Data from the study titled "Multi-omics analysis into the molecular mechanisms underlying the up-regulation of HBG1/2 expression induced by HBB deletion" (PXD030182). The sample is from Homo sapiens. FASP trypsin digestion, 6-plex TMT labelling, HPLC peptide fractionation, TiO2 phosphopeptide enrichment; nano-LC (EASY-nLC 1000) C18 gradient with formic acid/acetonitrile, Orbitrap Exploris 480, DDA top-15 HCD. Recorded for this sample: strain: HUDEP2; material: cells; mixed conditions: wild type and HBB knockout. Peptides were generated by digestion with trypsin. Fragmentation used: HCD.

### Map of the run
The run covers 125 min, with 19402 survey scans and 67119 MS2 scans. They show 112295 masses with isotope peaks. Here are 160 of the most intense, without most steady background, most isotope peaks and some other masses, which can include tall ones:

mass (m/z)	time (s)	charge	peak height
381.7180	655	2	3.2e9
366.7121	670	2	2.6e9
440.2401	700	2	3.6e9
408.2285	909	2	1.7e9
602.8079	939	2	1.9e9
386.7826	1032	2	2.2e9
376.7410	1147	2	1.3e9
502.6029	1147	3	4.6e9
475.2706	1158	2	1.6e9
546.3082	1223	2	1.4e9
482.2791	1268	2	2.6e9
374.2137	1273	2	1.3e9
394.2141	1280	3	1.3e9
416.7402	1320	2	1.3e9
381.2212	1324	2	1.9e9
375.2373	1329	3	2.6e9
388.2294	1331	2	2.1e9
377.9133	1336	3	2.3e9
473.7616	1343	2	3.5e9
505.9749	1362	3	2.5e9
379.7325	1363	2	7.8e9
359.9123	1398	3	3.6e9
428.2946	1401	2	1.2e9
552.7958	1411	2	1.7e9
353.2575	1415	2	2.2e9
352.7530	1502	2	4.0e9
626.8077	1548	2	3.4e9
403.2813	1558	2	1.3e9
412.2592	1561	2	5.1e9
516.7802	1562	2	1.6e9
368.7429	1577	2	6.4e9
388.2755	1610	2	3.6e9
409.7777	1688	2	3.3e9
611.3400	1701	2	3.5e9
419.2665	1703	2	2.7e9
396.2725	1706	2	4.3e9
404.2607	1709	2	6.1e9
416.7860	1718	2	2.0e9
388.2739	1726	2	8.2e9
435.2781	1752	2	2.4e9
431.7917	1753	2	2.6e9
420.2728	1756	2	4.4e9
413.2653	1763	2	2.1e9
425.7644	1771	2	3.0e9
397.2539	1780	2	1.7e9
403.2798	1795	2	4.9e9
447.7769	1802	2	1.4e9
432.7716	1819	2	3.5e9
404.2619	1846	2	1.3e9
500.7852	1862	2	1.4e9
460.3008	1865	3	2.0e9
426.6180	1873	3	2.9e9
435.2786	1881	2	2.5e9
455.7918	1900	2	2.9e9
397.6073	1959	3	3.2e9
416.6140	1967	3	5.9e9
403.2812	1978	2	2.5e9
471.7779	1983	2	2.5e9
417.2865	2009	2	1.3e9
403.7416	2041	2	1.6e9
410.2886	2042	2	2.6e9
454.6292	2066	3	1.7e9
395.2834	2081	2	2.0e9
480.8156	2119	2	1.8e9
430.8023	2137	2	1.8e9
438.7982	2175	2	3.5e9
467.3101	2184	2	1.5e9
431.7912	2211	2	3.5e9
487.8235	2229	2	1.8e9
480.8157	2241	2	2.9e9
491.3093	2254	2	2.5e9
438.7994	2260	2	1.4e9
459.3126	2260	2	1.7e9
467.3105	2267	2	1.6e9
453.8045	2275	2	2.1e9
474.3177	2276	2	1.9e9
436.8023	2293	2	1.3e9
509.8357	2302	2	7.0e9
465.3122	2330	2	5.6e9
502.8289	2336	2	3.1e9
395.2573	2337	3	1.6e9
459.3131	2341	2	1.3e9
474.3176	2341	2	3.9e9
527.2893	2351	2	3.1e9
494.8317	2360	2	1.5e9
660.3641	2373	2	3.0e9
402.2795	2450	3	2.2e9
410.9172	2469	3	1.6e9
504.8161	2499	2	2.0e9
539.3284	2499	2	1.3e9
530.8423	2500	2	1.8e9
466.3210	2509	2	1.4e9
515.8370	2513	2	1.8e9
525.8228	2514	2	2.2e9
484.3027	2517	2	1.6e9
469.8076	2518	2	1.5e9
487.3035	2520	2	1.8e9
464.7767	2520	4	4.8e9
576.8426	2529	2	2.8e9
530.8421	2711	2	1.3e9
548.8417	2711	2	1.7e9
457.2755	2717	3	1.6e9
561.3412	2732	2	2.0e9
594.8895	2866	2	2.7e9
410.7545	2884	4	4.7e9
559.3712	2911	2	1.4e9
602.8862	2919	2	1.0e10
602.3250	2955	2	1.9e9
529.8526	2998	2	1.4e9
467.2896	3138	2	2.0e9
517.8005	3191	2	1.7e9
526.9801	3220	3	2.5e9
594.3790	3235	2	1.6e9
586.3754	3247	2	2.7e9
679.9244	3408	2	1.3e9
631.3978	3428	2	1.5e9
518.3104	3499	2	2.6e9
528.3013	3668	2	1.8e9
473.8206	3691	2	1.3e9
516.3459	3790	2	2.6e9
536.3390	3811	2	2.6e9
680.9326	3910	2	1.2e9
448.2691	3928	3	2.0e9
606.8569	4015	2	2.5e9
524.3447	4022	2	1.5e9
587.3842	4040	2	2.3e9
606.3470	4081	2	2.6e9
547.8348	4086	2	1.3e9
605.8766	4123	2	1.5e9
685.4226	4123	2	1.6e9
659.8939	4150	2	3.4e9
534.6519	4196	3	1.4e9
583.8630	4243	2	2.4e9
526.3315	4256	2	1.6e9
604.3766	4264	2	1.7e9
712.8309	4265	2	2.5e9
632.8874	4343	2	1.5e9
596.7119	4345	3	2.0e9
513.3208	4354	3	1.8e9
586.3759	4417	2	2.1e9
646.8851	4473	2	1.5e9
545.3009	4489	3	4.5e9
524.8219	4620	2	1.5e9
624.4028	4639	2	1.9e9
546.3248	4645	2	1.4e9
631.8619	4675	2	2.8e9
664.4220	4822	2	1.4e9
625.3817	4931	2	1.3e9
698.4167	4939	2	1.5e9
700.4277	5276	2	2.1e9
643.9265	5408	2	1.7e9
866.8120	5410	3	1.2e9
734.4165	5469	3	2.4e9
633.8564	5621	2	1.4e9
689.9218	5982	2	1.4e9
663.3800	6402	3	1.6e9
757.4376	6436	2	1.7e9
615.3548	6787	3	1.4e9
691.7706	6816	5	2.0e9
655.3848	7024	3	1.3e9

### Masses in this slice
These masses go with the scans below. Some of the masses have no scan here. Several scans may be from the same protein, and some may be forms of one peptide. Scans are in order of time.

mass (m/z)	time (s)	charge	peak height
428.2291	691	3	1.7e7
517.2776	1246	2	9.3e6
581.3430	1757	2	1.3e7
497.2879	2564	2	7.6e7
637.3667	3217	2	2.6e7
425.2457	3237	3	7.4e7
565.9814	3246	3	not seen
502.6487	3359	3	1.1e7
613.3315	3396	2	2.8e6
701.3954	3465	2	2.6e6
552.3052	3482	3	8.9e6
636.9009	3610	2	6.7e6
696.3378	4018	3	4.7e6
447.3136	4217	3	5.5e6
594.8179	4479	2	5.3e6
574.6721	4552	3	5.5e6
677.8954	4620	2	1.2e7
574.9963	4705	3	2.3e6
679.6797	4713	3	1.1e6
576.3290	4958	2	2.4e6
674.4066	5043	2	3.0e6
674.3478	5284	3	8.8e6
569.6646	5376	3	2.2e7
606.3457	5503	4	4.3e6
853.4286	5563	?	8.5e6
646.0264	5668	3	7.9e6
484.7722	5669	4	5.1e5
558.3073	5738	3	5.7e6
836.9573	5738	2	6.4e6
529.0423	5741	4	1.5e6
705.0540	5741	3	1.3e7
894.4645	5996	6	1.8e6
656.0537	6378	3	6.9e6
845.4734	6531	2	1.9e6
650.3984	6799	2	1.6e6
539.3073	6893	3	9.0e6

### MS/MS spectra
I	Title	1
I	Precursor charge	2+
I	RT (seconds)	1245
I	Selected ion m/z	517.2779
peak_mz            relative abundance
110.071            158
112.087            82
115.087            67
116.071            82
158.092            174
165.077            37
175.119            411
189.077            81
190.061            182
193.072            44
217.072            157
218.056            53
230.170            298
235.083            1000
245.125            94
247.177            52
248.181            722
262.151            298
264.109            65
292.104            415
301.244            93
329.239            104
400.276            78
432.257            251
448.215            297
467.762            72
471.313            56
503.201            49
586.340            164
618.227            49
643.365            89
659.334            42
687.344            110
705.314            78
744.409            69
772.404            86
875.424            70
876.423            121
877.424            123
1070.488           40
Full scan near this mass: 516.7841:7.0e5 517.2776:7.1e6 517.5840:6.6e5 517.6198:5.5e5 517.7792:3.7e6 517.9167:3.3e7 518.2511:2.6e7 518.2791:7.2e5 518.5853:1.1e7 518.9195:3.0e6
Fragment matches: R-NH3 immonium (112.087) | y1-NH3 (158.092) | y1 (175.119) | cleaved tag (230.170) | y2-NH3 (245.125) | y2 (262.151) | a1 (301.244) | b1 (329.239) | b2 (400.276) | y4 (448.215) | b3 (471.313) | b4 (586.340) | b5 (643.365) | y7 (705.314) | a6 (744.409) | b6 (772.404)
Candidates, best first:
* [TMT6plex]-VAADGESR [firm, 99%]
Source protein: Protein bicaudal D homolog 2 (BICD2, Q8TD16)

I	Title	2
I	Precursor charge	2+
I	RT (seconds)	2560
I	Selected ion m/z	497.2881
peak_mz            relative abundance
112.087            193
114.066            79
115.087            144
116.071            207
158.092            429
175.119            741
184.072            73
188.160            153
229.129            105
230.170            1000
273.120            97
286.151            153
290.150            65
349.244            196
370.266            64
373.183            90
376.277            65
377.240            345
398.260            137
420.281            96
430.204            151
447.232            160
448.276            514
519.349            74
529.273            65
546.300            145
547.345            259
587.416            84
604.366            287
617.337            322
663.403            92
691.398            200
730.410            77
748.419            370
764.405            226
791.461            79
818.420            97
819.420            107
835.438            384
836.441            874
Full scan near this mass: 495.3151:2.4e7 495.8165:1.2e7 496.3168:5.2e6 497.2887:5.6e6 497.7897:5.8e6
Fragment matches: R-NH3 immonium (112.087) | y1-NH3 (158.092) | y1 (175.119) | y2-NH3 (229.129) | cleaved tag (230.170) | internal GSGA (273.120) | y3-NH3 (286.151) | a1 (349.244) | y4-NH3 (373.183) | b1 (377.240) | a2 (420.281) | y5-NH3 (430.204) | y5 (447.232) | b2 (448.276) | a3 (519.349) | y6-NH3 (529.273) | y6 (546.300) | b3 (547.345) | b4 (604.366) | y7 (617.337) | a5 (663.403) | b5 (691.398) | b6-H2O (730.410) | b6 (748.419)
Candidates, best first:
* [TMT6plex]-FAVGSGAR [firm, 99%]
Source protein: Actin-related protein 2/3 complex subunit 1A (ARPC1A, Q92747)

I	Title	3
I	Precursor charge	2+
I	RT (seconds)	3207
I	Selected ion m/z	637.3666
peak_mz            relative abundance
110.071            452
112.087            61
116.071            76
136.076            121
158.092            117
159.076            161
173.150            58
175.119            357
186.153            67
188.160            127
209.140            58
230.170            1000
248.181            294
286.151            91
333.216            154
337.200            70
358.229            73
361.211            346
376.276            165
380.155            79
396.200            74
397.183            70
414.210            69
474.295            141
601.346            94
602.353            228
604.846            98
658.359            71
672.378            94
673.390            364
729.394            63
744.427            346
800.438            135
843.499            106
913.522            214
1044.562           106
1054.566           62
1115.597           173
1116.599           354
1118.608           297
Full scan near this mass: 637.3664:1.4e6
Fragment matches: R-NH3 immonium (112.087) | y1-NH3 (158.092) | y1 (175.119) | cleaved tag (230.170) | y2-NH3 (286.151) | a1 (333.216) | b1 (361.211) | y3-NH3 (414.210) | b2 (474.295) | y5 (601.346) | b3 (602.353) | y6 (672.378) | b4 (673.390) | b5 (744.427) | y7 (800.438) | b6 (843.499) | y8 (913.522)
Candidates, best first:
* [TMT6plex]-MIQAAVQQR [firm, 99%]
Source protein: Sedoheptulokinase (SHPK, Q9UHJ6)

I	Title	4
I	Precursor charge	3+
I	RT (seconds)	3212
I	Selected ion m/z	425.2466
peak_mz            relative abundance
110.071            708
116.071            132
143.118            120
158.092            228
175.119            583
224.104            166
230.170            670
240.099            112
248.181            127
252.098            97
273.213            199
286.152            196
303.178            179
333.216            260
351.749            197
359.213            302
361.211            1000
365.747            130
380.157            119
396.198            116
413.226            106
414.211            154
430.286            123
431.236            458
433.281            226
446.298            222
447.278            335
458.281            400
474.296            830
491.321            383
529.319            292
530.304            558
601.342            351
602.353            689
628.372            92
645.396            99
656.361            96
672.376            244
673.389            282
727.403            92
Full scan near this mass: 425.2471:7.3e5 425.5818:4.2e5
Same neutral mass as scan 3, at another charge and at about the same time. The peaks in common include scan 3's b1, b2, b3, b4, y1, y5 and y6.
Fragment matches: y1-NH3 (158.092) | y1 (175.119) | cleaved tag (230.170) | y2-NH3 (286.152) | y2 (303.178) | a1 (333.216) | b1 (361.211) | y3-H2O (413.226) | y3-NH3 (414.211) | y3 (431.236) | a2 (446.298) | b2 (474.296) | y4 (530.304) | y5 (601.342) | b3 (602.353) | a4 (645.396) | b4-NH3 (656.361) | y6 (672.376) | b4 (673.389) | b5-NH3 (727.403)
Candidates, best first:
* [TMT6plex]-MIQAAVQQR [firm, 99%]
Source protein: Sedoheptulokinase (SHPK, Q9UHJ6)

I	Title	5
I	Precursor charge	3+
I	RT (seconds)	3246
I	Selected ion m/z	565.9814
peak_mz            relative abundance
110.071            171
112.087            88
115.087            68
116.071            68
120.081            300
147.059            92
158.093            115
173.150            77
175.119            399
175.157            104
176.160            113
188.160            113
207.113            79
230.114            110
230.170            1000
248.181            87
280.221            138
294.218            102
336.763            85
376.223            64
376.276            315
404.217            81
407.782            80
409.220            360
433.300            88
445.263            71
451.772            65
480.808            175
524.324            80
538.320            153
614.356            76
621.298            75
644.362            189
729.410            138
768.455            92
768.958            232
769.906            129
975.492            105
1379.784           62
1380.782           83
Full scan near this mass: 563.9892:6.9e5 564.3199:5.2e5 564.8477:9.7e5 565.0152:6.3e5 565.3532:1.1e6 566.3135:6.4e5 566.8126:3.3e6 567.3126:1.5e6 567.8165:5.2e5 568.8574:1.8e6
Fragment matches: R-NH3 immonium (112.087) | F immonium (120.081) | y1-NH3 (158.093) | y1 (175.119) | cleaved tag (230.170) | b1(2+) (294.218) | b3(2+) (407.782) | y3 (409.220) | b5(2+) (538.320) | y5 (621.298) | b7(2+) (644.362)
Candidates, best first:
* [+229.1629]-K[+229.1629]LNC[+71.0371]SPDSFR [good, 90%]
Source protein: Protein transport protein Sec24B (SEC24B, O95487)

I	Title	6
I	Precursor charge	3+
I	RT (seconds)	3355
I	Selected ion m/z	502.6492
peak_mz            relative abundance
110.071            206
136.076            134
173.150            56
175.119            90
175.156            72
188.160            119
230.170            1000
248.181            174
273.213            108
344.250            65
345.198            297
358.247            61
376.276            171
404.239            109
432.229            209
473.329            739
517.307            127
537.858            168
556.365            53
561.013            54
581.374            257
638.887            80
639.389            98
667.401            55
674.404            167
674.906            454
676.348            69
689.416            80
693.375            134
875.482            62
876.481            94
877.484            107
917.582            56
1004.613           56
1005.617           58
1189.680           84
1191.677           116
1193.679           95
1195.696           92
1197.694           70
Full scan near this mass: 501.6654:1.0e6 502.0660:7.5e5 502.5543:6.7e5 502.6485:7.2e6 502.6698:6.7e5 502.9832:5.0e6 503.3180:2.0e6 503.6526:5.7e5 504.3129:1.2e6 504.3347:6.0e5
Fragment matches: cleaved tag (230.170) | b1 (345.198) | y1 (376.276) | a2 (404.239) | b2 (432.229) | y2 (473.329) | b5(2+) (517.307) | y5(2+) (537.858) | y6(2+) (581.374) | b4 (676.348) | internal SPFK[TMT6plex] (689.416)
Candidates, best first:
* [TMT6plex]-DSPFK[TMT6plex]PK[TMT6plex] [firm, 99%]
Source protein: Retinoblastoma-binding protein 5 (RBBP5, Q15291)

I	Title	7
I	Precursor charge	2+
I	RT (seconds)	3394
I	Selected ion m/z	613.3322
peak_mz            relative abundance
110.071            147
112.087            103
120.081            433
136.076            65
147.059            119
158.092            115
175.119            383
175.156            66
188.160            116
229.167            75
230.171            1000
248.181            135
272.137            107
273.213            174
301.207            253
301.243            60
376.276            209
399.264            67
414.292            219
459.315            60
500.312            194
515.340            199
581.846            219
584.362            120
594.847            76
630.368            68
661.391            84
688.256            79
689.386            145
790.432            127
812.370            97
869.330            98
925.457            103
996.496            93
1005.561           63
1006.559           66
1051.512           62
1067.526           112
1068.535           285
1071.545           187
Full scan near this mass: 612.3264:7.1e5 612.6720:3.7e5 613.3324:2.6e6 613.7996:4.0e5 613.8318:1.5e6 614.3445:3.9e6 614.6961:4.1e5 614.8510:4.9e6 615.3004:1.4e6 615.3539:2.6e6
Fragment matches: R-NH3 immonium (112.087) | F immonium (120.081) | y1-NH3 (158.092) | y1 (175.119) | cleaved tag (230.171) | y2-NH3 (272.137) | a1 (273.213) | b1 (301.207) | b2 (414.292) | b3 (515.340) | a4 (661.391) | b4 (689.386) | b5 (790.432) | y6 (812.370) | y7 (925.457)
Candidates, best first:
* [+229.1629]-ALTC[+71.0371]TFNR [good, 90%]
Source protein: Retinoblastoma-binding protein 5 (RBBP5, Q15291)

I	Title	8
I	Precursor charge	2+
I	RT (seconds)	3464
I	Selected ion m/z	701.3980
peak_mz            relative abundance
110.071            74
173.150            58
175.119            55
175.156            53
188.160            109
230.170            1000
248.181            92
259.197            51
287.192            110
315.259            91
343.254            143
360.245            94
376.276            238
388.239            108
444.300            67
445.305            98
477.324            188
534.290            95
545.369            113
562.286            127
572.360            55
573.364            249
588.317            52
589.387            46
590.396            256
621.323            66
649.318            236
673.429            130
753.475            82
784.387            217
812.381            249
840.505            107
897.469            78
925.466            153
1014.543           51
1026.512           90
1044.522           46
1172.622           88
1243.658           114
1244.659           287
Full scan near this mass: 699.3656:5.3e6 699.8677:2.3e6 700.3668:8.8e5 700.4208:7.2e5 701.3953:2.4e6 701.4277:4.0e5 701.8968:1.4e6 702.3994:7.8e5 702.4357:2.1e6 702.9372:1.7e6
Fragment matches: cleaved tag (230.170) | a1 (259.197) | b1 (287.192) | a2 (360.245) | y1 (376.276) | b2 (388.239) | y2 (477.324) | a3 (534.290) | b3 (562.286) | a4 (621.323) | b4 (649.318) | y4 (753.475) | a5 (784.387) | b5 (812.381) | y5 (840.505) | a6 (897.469) | b6 (925.466) | y6 (1014.543) | b7 (1026.512)
Candidates, best first:
* [+229.1629]-GTC[+71.0371]SYLTK[+229.1629] [good, 90%]
Source protein: Phosphorylase b kinase regulatory subunit beta (PHKB, Q93100)

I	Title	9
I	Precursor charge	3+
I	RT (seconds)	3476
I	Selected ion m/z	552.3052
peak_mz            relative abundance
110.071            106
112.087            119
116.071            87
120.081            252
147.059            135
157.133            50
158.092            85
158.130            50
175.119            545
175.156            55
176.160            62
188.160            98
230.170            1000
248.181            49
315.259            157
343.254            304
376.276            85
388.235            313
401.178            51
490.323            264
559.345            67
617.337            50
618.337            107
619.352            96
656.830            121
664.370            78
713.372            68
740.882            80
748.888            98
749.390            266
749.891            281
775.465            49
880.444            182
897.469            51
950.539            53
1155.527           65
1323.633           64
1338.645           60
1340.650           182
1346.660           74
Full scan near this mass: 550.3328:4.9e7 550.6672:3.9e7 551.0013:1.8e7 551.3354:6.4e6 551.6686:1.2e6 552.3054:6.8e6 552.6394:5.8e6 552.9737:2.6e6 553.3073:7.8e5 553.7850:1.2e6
Fragment matches: R-NH3 immonium (112.087) | F immonium (120.081) | y1-NH3 (158.092) | y1 (175.119) | cleaved tag (230.170) | a1 (315.259) | b1 (343.254) | y4(2+) (388.235) | y3-NH3 (401.178) | b2 (490.323) | b6(2+) (619.352) | y8(2+) (656.830) | b3 (664.370) | y4 (775.465) | b5 (880.444)
Candidates, best first:
* [+229.1629]-LFC[+71.0371]TDK[+229.1629]NER [good, 90%]
Source protein: Protein argonaute-2 (AGO2, Q9UKV8)

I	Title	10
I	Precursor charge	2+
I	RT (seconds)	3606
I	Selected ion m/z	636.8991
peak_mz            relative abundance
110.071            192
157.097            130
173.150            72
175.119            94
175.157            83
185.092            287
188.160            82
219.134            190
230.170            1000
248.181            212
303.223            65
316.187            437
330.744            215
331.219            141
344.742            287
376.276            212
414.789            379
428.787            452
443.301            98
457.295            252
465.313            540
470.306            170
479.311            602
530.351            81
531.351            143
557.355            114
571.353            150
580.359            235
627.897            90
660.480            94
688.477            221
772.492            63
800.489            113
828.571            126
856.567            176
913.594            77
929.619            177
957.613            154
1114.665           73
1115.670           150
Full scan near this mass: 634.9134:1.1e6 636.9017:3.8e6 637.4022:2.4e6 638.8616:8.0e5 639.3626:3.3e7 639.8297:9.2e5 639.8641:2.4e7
Fragment matches: y2 (219.134) | cleaved tag (230.170) | a1 (303.223) | y3 (316.187) | b1 (331.219) | b4(2+) (428.787) | b5-H2O(2+) (470.306) | b5(2+) (479.311) | b7(2+) (571.353) | parent-H2O(2+) (627.897) | a2 (660.480) | b2 (688.477) | a4 (828.571) | b4 (856.567) | a5 (929.619) | b5 (957.613)
Candidates, best first:
* [TMT6plex]-TK[TMT6plex]PATPSL [firm, 99%]
Source protein: Protein bicaudal D homolog 2 (BICD2, Q8TD16)

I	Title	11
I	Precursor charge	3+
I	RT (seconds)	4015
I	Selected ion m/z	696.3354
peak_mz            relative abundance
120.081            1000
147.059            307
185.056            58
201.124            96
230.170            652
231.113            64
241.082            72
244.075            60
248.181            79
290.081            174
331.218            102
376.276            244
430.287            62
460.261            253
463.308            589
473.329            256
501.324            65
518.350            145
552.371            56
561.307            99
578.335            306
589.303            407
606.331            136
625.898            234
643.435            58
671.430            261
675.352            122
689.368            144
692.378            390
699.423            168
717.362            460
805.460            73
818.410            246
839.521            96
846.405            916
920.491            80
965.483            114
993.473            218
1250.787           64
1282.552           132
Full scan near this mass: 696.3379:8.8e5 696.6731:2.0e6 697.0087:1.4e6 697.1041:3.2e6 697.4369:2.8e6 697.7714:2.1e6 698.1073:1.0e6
Fragment matches: F immonium (120.081) | cleaved tag (230.170) | internal C[+71.0371]D (290.081) | b1 (331.218) | y1 (376.276) | b2 (460.261) | y2 (463.308) | a3 (561.307) | y3 (578.335) | b3 (589.303) | y4-NH3 (675.352) | a4 (689.368) | y4 (692.378) | b4 (717.362) | y5 (805.460) | a5 (818.410) | b5 (846.405) | y6 (920.491) | a6 (965.483) | b6 (993.473) | b8 (1282.552)
Candidates, best first:
* [+229.1629]-TEEQEFC[+71.0371]DLNDSK[+229.1629] [good, 90%]
Source protein: tRNA-uridine aminocarboxypropyltransferase 1 (DTWD1, Q8N5C7)

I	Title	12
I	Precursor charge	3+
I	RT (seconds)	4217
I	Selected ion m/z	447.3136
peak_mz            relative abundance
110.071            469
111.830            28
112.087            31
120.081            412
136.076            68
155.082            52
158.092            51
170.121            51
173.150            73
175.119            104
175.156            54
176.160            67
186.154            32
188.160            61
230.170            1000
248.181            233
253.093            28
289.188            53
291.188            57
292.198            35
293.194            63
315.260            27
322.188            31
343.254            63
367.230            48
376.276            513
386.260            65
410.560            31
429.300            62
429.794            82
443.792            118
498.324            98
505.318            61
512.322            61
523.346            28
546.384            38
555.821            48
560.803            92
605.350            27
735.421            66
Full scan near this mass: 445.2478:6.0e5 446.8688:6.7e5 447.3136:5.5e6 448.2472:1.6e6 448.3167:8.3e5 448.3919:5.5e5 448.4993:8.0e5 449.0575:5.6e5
Fragment matches: none
Candidates, best first: unidentified

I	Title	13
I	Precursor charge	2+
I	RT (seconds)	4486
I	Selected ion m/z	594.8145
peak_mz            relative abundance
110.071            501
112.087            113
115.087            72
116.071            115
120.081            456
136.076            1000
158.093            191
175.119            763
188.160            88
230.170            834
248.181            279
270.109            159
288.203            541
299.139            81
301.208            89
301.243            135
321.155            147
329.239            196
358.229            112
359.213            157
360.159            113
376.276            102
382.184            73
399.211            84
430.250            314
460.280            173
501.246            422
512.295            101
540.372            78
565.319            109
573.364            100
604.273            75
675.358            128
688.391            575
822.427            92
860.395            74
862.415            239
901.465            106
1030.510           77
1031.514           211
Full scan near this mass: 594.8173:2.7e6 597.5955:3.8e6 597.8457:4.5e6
Fragment matches: R-NH3 immonium (112.087) | Y immonium (136.076) | y1-NH3 (158.093) | y1 (175.119) | cleaved tag (230.170) | a1 (301.243) | y2-NH3 (321.155) | b1 (329.239) | internal MLD (360.159) | b2 (460.280) | y3 (501.246) | b3 (573.364) | b4 (688.391) | y6 (860.395)
Candidates, best first:
* [TMT6plex]-VMLDYYR [good, 90%]
Source protein: Protein bicaudal D homolog 2 (BICD2, Q8TD16) (or a close relative)

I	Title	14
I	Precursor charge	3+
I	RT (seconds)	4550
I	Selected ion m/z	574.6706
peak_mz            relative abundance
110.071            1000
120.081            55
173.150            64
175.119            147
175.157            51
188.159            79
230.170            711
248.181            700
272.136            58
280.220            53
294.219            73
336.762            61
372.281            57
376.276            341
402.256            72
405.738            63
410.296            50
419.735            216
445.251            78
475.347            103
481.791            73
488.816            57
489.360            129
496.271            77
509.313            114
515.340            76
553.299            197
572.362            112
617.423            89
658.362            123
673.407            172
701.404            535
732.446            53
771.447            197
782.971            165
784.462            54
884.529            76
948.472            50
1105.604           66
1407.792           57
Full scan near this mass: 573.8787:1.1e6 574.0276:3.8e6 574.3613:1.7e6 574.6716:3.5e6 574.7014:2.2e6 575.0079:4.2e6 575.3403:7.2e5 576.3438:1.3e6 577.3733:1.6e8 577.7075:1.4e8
Fragment matches: H immonium (110.071) | y1 (175.119) | cleaved tag (230.170) | y2-NH3 (272.136) | b2 (402.256) | b6(2+) (419.735) | y4 (445.251) | b3 (515.340) | b4 (572.362) | y6 (658.362) | a5 (673.407) | b5 (701.404) | y7 (771.447) | y8 (884.529)
Candidates, best first:
* [TMT6plex]-TALGEHLLNVGVNR [good, 90%]
Source protein: Bromodomain adjacent to zinc finger domain protein 2B (BAZ2B, Q9UIF8)

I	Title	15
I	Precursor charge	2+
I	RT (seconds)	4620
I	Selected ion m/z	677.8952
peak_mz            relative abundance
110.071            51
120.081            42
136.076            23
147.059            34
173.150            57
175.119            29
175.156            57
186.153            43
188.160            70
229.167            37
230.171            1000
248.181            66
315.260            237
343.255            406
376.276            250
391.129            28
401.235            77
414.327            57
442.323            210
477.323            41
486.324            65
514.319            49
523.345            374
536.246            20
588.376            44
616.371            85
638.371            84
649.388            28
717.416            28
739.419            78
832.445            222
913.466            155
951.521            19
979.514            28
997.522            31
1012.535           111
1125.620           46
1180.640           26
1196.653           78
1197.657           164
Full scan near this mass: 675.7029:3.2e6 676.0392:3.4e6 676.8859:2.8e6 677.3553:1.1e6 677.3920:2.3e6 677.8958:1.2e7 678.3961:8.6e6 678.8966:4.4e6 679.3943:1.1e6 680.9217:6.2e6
Fragment matches: F immonium (120.081) | cleaved tag (230.171) | a1 (315.260) | b1 (343.255) | y1 (376.276) | internal C[+71.0371]TD (391.129) | a2 (414.327) | b2 (442.323) | y2 (523.345) | a3 (588.376) | b3 (616.371) | y3 (638.371) | b4 (717.416) | y4 (739.419) | b5 (832.445) | y5 (913.466) | a6 (951.521) | b6 (979.514) | y6 (1012.535)
Candidates, best first:
* [+229.1629]-LVC[+71.0371]TDFK[+229.1629] [good, 90%]
Source protein: Myotubularin-related protein 12 (MTMR12, Q9C0I1)

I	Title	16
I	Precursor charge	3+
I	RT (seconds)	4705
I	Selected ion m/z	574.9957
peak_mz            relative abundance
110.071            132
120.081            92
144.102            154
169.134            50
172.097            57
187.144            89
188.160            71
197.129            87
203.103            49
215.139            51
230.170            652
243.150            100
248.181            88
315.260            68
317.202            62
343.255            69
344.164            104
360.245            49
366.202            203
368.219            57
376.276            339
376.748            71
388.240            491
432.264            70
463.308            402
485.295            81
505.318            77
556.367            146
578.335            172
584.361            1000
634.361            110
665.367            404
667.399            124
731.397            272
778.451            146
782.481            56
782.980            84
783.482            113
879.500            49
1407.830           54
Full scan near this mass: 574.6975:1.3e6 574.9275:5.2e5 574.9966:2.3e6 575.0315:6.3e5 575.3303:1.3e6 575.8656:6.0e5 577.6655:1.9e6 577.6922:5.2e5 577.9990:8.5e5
Fragment matches: internal PV-CO (169.134) | internal LT-CO (187.144) | internal PV (197.129) | internal LT (215.139) | cleaved tag (230.170) | b1 (317.202) | internal PVM[Oxidation] (344.164) | a2 (360.245) | y1 (376.276) | b2 (388.240) | y2 (463.308) | b3 (485.295) | a4 (556.367) | y3 (578.335) | b4 (584.361) | y4 (665.367) | b5-CH4SO (667.399) | b5 (731.397) | y5 (778.451) | y6 (879.500)
Candidates, best first:
* [TMT6plex]-SAPVM[Oxidation]LTLSDSK[TMT6plex] [firm, 99%]
Source protein: Retinoblastoma-binding protein 5 (RBBP5, Q15291)

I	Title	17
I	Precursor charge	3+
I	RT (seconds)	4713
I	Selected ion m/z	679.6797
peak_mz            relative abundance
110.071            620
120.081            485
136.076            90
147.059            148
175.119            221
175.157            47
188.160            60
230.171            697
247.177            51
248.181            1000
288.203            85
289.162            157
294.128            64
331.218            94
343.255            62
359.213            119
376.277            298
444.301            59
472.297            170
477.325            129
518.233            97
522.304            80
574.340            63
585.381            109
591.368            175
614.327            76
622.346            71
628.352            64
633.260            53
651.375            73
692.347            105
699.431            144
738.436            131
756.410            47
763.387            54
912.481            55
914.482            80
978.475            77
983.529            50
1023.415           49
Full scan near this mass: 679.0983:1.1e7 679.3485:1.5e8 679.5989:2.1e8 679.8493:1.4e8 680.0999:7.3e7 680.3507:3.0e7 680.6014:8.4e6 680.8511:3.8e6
Fragment matches: F immonium (120.081) | cleaved tag (230.171) | y1 (376.277) | y2 (477.325) | y3-NH3 (574.340) | y3 (591.368) | b4-CH4SO (628.352) | b4 (692.347) | y4 (738.436) | b6-CH4SO (756.410) | b5 (763.387) | y5 (912.481) | b8-CH4SO (914.482) | b8 (978.475)
Candidates, best first:
* [+229.1629]-M[+15.9949]VSEAGTGFC[+71.0371]FNTK[+229.1629] [good, 90%]
Source protein: Large ribosomal subunit protein bL33m (MRPL33, O75394)

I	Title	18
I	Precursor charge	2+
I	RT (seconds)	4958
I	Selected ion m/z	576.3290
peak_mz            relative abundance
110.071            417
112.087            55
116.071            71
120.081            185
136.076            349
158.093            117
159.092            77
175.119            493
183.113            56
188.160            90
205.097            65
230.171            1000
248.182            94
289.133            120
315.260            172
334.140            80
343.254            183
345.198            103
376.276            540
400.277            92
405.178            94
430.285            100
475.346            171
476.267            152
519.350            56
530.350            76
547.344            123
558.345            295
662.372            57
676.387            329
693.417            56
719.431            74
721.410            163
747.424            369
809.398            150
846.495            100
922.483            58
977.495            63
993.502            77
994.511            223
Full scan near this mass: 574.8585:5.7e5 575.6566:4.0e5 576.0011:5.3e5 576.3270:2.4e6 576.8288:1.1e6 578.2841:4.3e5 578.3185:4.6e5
Fragment matches: R-NH3 immonium (112.087) | F immonium (120.081) | y1-NH3 (158.093) | y1 (175.119) | cleaved tag (230.171) | y2-NH3 (289.133) | a1 (315.260) | internal GFE (334.140) | b1 (343.254) | b2 (400.277) | internal GFEA (405.178) | y4 (476.267) | a3 (519.350) | b3 (547.344) | b4 (676.387) | a5 (719.431) | b5 (747.424) | y7 (809.398) | b6 (846.495)
Candidates, best first:
* [TMT6plex]-IGFEAVMR [firm, 99%]
Source protein: Protein transport protein Sec24B (SEC24B, O95487) (or a close relative)

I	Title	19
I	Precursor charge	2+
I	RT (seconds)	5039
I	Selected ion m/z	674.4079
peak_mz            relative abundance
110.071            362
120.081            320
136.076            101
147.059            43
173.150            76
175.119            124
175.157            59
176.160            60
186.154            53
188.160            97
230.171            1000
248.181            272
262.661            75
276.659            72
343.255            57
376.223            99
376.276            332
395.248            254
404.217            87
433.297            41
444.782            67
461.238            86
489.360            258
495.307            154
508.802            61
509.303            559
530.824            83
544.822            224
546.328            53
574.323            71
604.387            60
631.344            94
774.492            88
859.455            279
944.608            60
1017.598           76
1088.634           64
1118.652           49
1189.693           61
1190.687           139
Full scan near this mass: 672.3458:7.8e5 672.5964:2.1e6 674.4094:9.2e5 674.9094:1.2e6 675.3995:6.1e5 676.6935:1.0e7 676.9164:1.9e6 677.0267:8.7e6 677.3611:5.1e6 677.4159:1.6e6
Fragment matches: cleaved tag (230.171) | a1 (376.223) | y1 (376.276) | b1 (404.217) | b2 (461.238) | y2 (489.360) | a3 (546.328) | b3 (574.323) | y3 (604.387) | b4 (631.344) | y5 (774.492) | b6 (859.455) | y7 (944.608)
Candidates, best first:
* [+229.1629]-C[+71.0371]GLGLDLK[+229.1629] [good, 90%]
Source protein: Chromobox protein homolog 2 (CBX2, Q14781)

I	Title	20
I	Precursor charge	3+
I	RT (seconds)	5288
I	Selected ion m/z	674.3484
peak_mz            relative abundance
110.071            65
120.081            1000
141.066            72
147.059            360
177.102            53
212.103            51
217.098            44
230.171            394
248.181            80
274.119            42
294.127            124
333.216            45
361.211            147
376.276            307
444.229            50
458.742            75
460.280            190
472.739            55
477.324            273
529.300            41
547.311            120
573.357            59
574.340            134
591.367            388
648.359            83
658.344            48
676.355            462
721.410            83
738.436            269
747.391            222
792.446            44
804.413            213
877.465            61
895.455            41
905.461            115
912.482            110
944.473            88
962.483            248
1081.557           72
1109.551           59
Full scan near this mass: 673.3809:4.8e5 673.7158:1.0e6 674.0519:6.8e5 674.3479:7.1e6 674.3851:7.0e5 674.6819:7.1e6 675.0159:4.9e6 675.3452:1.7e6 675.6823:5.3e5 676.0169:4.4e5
Relative to scan 17, the neutral mass is about 15.99 Da lighter. Shared peaks include scan 17's y1, y2, y3, y4 and y5. Shifted by that mass: scan 17's b4 to 676.355, b5 to 747.391, b8 to 962.483.
Fragment matches: F immonium (120.081) | cleaved tag (230.171) | a1 (333.216) | b1 (361.211) | y1 (376.276) | b2 (460.280) | y2 (477.324) | b3-H2O (529.300) | b3 (547.311) | y3-H2O (573.357) | y3-NH3 (574.340) | y3 (591.367) | a4 (648.359) | b4-H2O (658.344) | b4 (676.355) | y4-NH3 (721.410) | y4 (738.436) | b5 (747.391) | b6 (804.413) | a7 (877.465) | y5-NH3 (895.455) | b7 (905.461) | y5 (912.482) | b8-H2O (944.473) | b8 (962.483) | a9 (1081.557) | b9 (1109.551)
Candidates, best first:
* [+229.1629]-MVSEAGTGFC[+71.0371]FNTK[+229.1629] [good, 90%]
Source protein: Large ribosomal subunit protein bL33m (MRPL33, O75394)

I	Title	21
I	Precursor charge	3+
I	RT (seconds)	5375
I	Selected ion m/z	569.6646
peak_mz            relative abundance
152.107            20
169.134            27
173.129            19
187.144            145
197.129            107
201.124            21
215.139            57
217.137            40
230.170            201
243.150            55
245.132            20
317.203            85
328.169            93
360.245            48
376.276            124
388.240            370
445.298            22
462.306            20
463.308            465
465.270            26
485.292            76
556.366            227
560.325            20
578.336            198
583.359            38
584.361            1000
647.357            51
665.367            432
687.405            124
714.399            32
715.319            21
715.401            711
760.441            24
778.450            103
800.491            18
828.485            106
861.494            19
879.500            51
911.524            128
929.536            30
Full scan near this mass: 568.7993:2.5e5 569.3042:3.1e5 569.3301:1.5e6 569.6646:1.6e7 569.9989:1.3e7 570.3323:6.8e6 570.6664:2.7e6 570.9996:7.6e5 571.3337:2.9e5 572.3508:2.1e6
Relative to scan 16, the neutral mass is about 15.99 Da lighter. The peaks in common include that scan's b3, b4, y1, y2, y3, y4, y5 and y6. Moved by the same mass: that scan's b5 to 715.401.
Fragment matches: internal PV-CO (169.134) | internal LS-CO (173.129) | internal LT-CO (187.144) | internal PV (197.129) | internal LS (201.124) | internal LT (215.139) | internal ML-CO (217.137) | cleaved tag (230.170) | internal ML (245.132) | b1 (317.203) | internal PVM (328.169) | a2 (360.245) | y1 (376.276) | b2 (388.240) | y2-H2O (445.298) | y2 (463.308) | b3 (485.292) | a4 (556.366) | y3-H2O (560.325) | y3 (578.336) | b4 (584.361) | y4-H2O (647.357) | y4 (665.367) | a5 (687.405) | b5 (715.401) | y5-H2O (760.441) | y5 (778.450) | a6 (800.491) | b6 (828.485) | y6-H2O (861.494) | y6 (879.500) | b7-H2O (911.524) | b7 (929.536)
Candidates, best first:
* [TMT6plex]-SAPVMLTLSDSK[TMT6plex] [firm, 99%]
Source protein: Retinoblastoma-binding protein 5 (RBBP5, Q15291)

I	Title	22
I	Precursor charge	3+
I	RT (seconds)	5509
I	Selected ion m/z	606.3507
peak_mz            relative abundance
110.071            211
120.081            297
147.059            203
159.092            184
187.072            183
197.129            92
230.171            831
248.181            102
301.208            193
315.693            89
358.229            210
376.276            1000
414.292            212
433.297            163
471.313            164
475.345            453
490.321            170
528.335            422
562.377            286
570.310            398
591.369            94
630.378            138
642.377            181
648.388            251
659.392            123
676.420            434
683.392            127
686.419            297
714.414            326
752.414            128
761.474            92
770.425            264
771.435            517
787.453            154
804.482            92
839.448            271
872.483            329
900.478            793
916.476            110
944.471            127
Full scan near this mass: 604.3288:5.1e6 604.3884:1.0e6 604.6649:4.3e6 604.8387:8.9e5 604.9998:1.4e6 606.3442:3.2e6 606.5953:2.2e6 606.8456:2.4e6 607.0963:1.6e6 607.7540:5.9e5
Fragment matches: W immonium (159.092) | internal GE (187.072) | cleaved tag (230.171) | b1 (301.208) | y1 (376.276) | b2 (414.292) | b3 (471.313) | y2 (475.345) | b4 (528.335) | y3 (562.377) | y4-NH3 (659.392) | y4 (676.420) | a5 (686.419) | b5 (714.414) | b6 (771.435) | y5-NH3 (787.453) | y5 (804.482) | a7 (872.483) | b7 (900.478)
Candidates, best first:
* [TMT6plex]-ALGGWGELQNSVK[TMT6plex] [firm, 99%]
Source protein: Leukotriene A-4 hydrolase (LTA4H, P09960)

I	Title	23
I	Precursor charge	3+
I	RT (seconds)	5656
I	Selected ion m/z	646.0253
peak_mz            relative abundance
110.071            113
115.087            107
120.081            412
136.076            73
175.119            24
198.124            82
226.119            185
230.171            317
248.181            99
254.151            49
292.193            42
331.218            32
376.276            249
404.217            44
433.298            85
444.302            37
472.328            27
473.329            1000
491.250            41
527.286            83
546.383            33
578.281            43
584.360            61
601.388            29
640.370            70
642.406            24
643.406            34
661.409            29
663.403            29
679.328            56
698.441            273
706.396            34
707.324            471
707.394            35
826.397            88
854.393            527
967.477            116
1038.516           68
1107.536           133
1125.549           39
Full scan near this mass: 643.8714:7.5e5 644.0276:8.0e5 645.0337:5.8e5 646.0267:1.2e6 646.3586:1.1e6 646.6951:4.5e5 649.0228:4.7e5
Fragment matches: F immonium (120.081) | internal PQ-CO (198.124) | internal PQ (226.119) | cleaved tag (230.171) | y1 (376.276) | b1 (404.217) | y2 (473.329) | b2 (491.250) | b3 (578.281) | y3-NH3 (584.360) | y3 (601.388) | a4 (679.328) | y4 (698.441) | b4 (707.324) | a5 (826.397) | b5 (854.393) | b6 (967.477) | b7 (1038.516) | b8-H2O (1107.536) | b8 (1125.549)
Candidates, best first:
* [+229.1629]-C[+71.0371]SSEFLASLPQPK[+229.1629] [good, 90%]
Source protein: Sedoheptulokinase (SHPK, Q9UHJ6)

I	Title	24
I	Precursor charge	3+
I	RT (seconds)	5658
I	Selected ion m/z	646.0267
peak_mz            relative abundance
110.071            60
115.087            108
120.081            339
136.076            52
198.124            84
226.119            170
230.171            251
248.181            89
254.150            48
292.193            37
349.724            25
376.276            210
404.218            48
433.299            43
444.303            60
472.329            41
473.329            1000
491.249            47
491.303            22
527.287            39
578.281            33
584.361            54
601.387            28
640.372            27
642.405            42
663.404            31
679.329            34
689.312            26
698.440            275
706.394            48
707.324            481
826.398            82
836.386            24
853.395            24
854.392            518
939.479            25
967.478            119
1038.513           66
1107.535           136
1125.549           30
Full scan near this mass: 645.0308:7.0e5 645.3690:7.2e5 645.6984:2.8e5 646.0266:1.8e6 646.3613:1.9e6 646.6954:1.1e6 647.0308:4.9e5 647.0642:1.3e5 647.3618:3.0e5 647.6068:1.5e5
Same precursor as scan 23 and at about the same time. The peaks in common include scan 23's b5, b6, b7, b8, y1, y2, y3 and y4.
Fragment matches: F immonium (120.081) | internal PQ-CO (198.124) | internal PQ (226.119) | cleaved tag (230.171) | y4(2+) (349.724) | y1 (376.276) | b1 (404.218) | y2 (473.329) | b2 (491.249) | b3 (578.281) | y3-NH3 (584.361) | y3 (601.387) | a4 (679.329) | b4-H2O (689.312) | y4 (698.440) | b4 (707.324) | a5 (826.398) | b5-H2O (836.386) | b5 (854.392) | a6 (939.479) | b6 (967.478) | b7 (1038.513) | b8-H2O (1107.535) | b8 (1125.549)
Candidates, best first:
* [+229.1629]-C[+71.0371]SSEFLASLPQPK[+229.1629] [good, 90%]
Source protein: Sedoheptulokinase (SHPK, Q9UHJ6)

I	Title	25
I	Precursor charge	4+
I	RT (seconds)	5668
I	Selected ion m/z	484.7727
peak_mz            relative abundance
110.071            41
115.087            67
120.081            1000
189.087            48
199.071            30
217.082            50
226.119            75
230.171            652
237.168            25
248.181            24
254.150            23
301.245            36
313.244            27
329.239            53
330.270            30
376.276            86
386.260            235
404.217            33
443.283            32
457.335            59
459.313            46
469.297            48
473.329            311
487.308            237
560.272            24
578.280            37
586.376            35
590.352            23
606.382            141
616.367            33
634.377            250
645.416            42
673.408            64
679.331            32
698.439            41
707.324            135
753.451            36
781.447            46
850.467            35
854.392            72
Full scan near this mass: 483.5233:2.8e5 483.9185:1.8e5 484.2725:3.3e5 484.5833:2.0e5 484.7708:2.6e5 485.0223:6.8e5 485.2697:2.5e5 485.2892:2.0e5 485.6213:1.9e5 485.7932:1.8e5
Same neutral mass as scan 24, at another charge and at about the same time. Recurring here: that scan's b1, b3, b4, b5, y1, y2 and y4.
Fragment matches: F immonium (120.081) | internal SE-CO (189.087) | internal SE-H2O (199.071) | internal SE (217.082) | internal PQ (226.119) | cleaved tag (230.171) | y2(2+) (237.168) | y1 (376.276) | b1 (404.217) | y2 (473.329) | b3-H2O (560.272) | b3 (578.280) | a4 (679.331) | y4 (698.439) | b4 (707.324) | b5 (854.392)
Candidates, best first:
* [+229.1629]-C[+71.0371]SSEFLASLPQPK[+229.1629] [good, 90%]
Source protein: Sedoheptulokinase (SHPK, Q9UHJ6)

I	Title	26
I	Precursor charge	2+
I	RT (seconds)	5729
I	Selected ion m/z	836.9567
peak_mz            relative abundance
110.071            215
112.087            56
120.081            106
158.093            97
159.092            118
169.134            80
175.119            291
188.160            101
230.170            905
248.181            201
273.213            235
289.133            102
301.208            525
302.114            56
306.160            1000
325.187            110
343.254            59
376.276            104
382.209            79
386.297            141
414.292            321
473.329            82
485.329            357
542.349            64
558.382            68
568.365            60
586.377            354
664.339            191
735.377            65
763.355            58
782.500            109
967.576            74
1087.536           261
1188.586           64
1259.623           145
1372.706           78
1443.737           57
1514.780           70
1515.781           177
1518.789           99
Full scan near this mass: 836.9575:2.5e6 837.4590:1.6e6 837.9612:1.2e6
Fragment matches: R-NH3 immonium (112.087) | y1-NH3 (158.093) | W immonium (159.092) | y1 (175.119) | cleaved tag (230.170) | a1 (273.213) | y2-NH3 (289.133) | b1 (301.208) | internal WD (302.114) | y2 (306.160) | internal PVQ (325.187) | internal PVQG (382.209) | a2 (386.297) | b2 (414.292) | b3 (485.329) | a4 (558.382) | b4-H2O (568.365) | b4 (586.377) | y6 (763.355) | b6 (782.500) | b8 (967.576) | y9 (1087.536) | y10 (1188.586) | y11 (1259.623) | y12 (1372.706)
Candidates, best first:
* [TMT6plex]-AIATPVQGVWDMR [firm, 99%]
Source protein: Protein argonaute-2 (AGO2, Q9UKV8)

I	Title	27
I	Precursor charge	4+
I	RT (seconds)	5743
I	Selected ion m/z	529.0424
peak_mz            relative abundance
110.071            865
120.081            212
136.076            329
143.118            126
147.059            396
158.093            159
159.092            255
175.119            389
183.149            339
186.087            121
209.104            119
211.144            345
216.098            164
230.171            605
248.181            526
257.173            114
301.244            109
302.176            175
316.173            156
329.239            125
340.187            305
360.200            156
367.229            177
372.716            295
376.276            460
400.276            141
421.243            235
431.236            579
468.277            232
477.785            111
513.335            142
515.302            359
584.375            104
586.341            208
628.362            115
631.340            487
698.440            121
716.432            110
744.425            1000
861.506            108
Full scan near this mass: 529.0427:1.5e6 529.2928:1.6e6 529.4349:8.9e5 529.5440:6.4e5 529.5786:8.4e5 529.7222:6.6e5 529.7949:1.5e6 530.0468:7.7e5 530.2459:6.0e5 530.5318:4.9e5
Fragment matches: H immonium (110.071) | Y immonium (136.076) | y1-NH3 (158.093) | y1 (175.119) | internal LP-CO (183.149) | internal GQ (186.087) | internal LP (211.144) | cleaved tag (230.171) | b3(2+) (316.173) | internal PLE (340.187) | y3 (360.200) | b1 (367.229) | b4(2+) (372.716) | b5(2+) (421.243) | y4 (431.236) | b2 (468.277) | b6(2+) (477.785) | b3 (631.340) | a4 (716.432) | b4 (744.425)
Candidates, best first:
* [+229.1629]-HTYLPLEVC[+71.0371]NIVAGQR [good, 90%]
Source protein: Protein argonaute-2 (AGO2, Q9UKV8) (or a close relative)

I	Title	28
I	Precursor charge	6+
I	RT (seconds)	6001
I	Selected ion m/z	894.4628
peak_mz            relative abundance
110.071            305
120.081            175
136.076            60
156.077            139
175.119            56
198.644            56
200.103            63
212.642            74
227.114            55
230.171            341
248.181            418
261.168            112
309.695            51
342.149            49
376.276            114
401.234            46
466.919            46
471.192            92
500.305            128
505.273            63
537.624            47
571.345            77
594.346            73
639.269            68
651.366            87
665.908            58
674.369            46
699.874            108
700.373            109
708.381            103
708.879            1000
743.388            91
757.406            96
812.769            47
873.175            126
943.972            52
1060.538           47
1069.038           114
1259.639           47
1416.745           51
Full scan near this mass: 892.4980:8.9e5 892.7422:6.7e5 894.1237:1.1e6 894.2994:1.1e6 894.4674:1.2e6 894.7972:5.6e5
Fragment matches: none
Candidates, best first: unidentified

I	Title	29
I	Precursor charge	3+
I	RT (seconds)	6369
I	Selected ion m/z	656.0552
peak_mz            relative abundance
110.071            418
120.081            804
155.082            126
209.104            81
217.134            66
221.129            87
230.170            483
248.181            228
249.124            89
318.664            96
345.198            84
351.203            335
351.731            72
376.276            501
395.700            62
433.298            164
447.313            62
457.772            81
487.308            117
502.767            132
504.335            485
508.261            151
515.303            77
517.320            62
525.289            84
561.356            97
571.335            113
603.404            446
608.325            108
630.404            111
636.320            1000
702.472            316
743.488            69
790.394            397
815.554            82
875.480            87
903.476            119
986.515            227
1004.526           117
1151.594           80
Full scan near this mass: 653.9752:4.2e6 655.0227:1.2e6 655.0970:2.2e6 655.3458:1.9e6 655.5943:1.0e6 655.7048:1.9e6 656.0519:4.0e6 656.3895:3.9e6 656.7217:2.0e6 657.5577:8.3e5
Fragment matches: F immonium (120.081) | internal PG (155.082) | internal TF-CO (221.129) | cleaved tag (230.170) | internal TF (249.124) | b1 (345.198) | y1 (376.276) | y2-NH3 (487.308) | y2 (504.335) | b2 (508.261) | y3 (603.404) | a3 (608.325) | b3 (636.320) | y4 (702.472) | b5 (790.394) | y5 (815.554) | a6 (875.480) | b6 (903.476) | b7-H2O (986.515) | b7 (1004.526) | b8 (1151.594)
Candidates, best first:
* [TMT6plex]-DYQPGITFIVVQK[TMT6plex] [firm, 99%]
Source protein: Protein argonaute-2 (AGO2, Q9UKV8)

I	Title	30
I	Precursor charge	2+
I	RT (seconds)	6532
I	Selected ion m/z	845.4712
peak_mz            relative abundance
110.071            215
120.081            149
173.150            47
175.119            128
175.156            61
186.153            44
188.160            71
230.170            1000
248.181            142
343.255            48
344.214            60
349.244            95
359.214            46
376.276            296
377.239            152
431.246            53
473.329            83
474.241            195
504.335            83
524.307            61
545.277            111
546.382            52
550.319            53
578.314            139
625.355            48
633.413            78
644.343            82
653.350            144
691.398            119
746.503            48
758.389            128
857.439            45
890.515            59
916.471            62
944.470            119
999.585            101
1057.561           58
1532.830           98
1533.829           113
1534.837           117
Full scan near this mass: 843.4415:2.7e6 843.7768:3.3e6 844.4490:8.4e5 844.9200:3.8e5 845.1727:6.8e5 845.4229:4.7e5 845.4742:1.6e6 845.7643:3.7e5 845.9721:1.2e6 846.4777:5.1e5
Fragment matches: F immonium (120.081) | cleaved tag (230.170) | a1 (349.244) | y1 (376.276) | b1 (377.239) | y2 (504.335) | b2 (524.307) | a3 (625.355) | b3 (653.350) | b5 (857.439) | y6 (890.515) | a6 (916.471) | b6 (944.470) | b7 (1057.561)
Candidates, best first:
* [TMT6plex]-FFEFGSLEQK[TMT6plex] [firm, 99%]
Source protein: Pumilio homolog 1 (PUM1, Q14671)

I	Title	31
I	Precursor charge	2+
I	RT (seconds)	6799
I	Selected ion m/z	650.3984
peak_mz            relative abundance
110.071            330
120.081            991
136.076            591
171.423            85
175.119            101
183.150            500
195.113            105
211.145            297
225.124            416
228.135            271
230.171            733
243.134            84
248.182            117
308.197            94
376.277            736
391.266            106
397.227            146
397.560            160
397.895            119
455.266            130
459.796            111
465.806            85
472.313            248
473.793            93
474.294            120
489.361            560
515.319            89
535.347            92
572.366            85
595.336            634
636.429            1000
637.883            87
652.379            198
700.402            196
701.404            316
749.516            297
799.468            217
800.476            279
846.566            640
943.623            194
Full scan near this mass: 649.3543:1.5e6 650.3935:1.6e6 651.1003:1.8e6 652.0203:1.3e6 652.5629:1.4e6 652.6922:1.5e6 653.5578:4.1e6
Fragment matches: F immonium (120.081) | internal PI-CO (183.150) | internal PP (195.113) | internal PI (211.145) | b2-H2O (225.124) | internal LN (228.135) | cleaved tag (230.171) | b2 (243.134) | internal PPI (308.197) | y1 (376.277) | internal PPIF (455.266) | y6(2+) (472.313) | y2 (489.361) | y3 (636.429) | y4 (749.516) | y5 (846.566) | y6 (943.623)
Candidates, best first:
* [Acetyl]-SLNPPIFLK[TMT6plex] [firm, 99%]
Source protein: tRNA-uridine aminocarboxypropyltransferase 1 (DTWD1, Q8N5C7)

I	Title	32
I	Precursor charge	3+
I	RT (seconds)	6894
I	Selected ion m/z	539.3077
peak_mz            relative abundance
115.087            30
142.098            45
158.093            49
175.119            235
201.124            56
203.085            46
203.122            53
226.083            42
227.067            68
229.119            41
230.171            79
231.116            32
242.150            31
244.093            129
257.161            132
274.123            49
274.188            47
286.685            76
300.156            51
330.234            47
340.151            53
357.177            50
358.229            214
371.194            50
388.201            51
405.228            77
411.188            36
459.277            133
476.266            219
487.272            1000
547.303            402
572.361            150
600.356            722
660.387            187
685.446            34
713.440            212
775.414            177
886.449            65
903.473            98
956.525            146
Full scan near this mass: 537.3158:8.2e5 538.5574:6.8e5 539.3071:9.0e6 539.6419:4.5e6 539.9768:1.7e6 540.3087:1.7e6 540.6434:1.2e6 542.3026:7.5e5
Fragment matches: y1-NH3 (158.093) | y1 (175.119) | internal DL-CO (201.124) | internal AM (203.085) | internal MV-CO (203.122) | internal DL (229.119) | cleaved tag (230.171) | internal MV (231.116) | internal IQ (242.150) | internal QD (244.093) | y2-NH3 (257.161) | internal AAM (274.123) | y2 (274.188) | internal DLA (300.156) | a1 (330.234) | internal IQD (357.177) | b1 (358.229) | internal DLAA (371.194) | y3-NH3 (388.201) | y3 (405.228) | a2 (459.277) | y4 (476.266) | b2 (487.272) | y5 (547.303) | a3 (572.361) | b3 (600.356) | y6 (660.387) | a4 (685.446) | b4 (713.440) | y7 (775.414) | y8-NH3 (886.449) | y8 (903.473) | b6 (956.525)
Candidates, best first:
* [TMT6plex]-QEIIQDLAAMVR [firm, 99%]
Source protein: Protein argonaute-2 (AGO2, Q9UKV8)

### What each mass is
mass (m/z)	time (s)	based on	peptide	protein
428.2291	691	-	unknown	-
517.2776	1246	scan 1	[TMT6plex]-VAADGESR	BICD2
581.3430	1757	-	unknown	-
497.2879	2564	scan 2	[TMT6plex]-FAVGSGAR	ARPC1A
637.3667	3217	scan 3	[TMT6plex]-MIQAAVQQR	SHPK
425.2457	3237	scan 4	[TMT6plex]-MIQAAVQQR	SHPK
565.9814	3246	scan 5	[+229.1629]-K[+229.1629]LNC[+71.0371]SPDSFR	SEC24B
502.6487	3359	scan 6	[TMT6plex]-DSPFK[TMT6plex]PK[TMT6plex]	RBBP5
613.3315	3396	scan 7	[+229.1629]-ALTC[+71.0371]TFNR	RBBP5
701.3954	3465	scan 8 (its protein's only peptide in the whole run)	[+229.1629]-GTC[+71.0371]SYLTK[+229.1629]	PHKB (rests on one peptide)
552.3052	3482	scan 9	[+229.1629]-LFC[+71.0371]TDK[+229.1629]NER	AGO2
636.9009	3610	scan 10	[TMT6plex]-TK[TMT6plex]PATPSL	BICD2
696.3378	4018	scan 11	[+229.1629]-TEEQEFC[+71.0371]DLNDSK[+229.1629]	DTWD1
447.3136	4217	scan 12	unknown	-
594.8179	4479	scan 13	[TMT6plex]-VMLDYYR	BICD2 (or a close relative)
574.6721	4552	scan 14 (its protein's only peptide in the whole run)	[TMT6plex]-TALGEHLLNVGVNR	BAZ2B (rests on one peptide)
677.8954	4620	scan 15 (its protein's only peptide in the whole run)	[+229.1629]-LVC[+71.0371]TDFK[+229.1629]	MTMR12 (rests on one peptide)
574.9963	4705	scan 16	[TMT6plex]-SAPVM[Oxidation]LTLSDSK[TMT6plex]	RBBP5
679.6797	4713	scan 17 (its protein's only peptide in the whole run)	[+229.1629]-M[+15.9949]VSEAGTGFC[+71.0371]FNTK[+229.1629]	MRPL33 (rests on one peptide)
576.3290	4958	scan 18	[TMT6plex]-IGFEAVMR	SEC24B (or a close relative)
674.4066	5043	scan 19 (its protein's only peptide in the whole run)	[+229.1629]-C[+71.0371]GLGLDLK[+229.1629]	CBX2 (rests on one peptide)
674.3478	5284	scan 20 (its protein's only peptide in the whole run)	[+229.1629]-MVSEAGTGFC[+71.0371]FNTK[+229.1629]	MRPL33 (rests on one peptide)
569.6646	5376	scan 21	[TMT6plex]-SAPVMLTLSDSK[TMT6plex]	RBBP5
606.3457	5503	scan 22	[TMT6plex]-ALGGWGELQNSVK[TMT6plex]	LTA4H
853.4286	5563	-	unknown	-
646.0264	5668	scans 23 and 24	[+229.1629]-C[+71.0371]SSEFLASLPQPK[+229.1629]	SHPK
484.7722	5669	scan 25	[+229.1629]-C[+71.0371]SSEFLASLPQPK[+229.1629]	SHPK
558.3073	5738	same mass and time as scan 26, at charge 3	[TMT6plex]-AIATPVQGVWDMR	AGO2
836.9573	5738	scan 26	[TMT6plex]-AIATPVQGVWDMR	AGO2
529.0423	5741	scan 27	[+229.1629]-HTYLPLEVC[+71.0371]NIVAGQR	AGO2 (or a close relative)
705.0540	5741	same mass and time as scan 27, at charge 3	[+229.1629]-HTYLPLEVC[+71.0371]NIVAGQR	AGO2 (or a close relative)
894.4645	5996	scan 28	unknown	-
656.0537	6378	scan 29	[TMT6plex]-DYQPGITFIVVQK[TMT6plex]	AGO2
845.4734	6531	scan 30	[TMT6plex]-FFEFGSLEQK[TMT6plex]	PUM1
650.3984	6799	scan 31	[Acetyl]-SLNPPIFLK[TMT6plex]	DTWD1
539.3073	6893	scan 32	[TMT6plex]-QEIIQDLAAMVR	AGO2

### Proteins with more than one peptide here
- Scans 1, 10 and 13: 3 peptides of Protein bicaudal D homolog 2 (BICD2, Q8TD16). These scans cover residues 92-99, 552-558 and 817-824 of its 824 residues. 1 of the peptides could also come from a close relative.
- Scans 3, 4, 23, 24 and 25: 2 peptides of Sedoheptulokinase (SHPK, Q9UHJ6). These scans cover residues 132-144 and 354-362 of its 478 residues.
- Scans 5 and 18: 2 peptides of Protein transport protein Sec24B (SEC24B, O95487). These scans cover residues 552-561 and 918-925 of its 1268 residues. 1 of the peptides could also come from a close relative.
- Scans 6, 7, 16 and 21: 3 peptides of Retinoblastoma-binding protein 5 (RBBP5, Q15291). These scans cover residues 27-34, 130-141 and 496-502 of its 538 residues.
- Scans 9, 26, 27, 29 and 32: 5 peptides of Protein argonaute-2 (AGO2, Q9UKV8). These scans cover residues 336-351, 426-438, 636-647, 697-709 and 715-723 of its 859 residues. 1 of the peptides could also come from a close relative.
- Scans 11 and 31: 2 peptides of tRNA-uridine aminocarboxypropyltransferase 1 (DTWD1, Q8N5C7). These scans cover residues 2-10 and 181-193 of its 304 residues.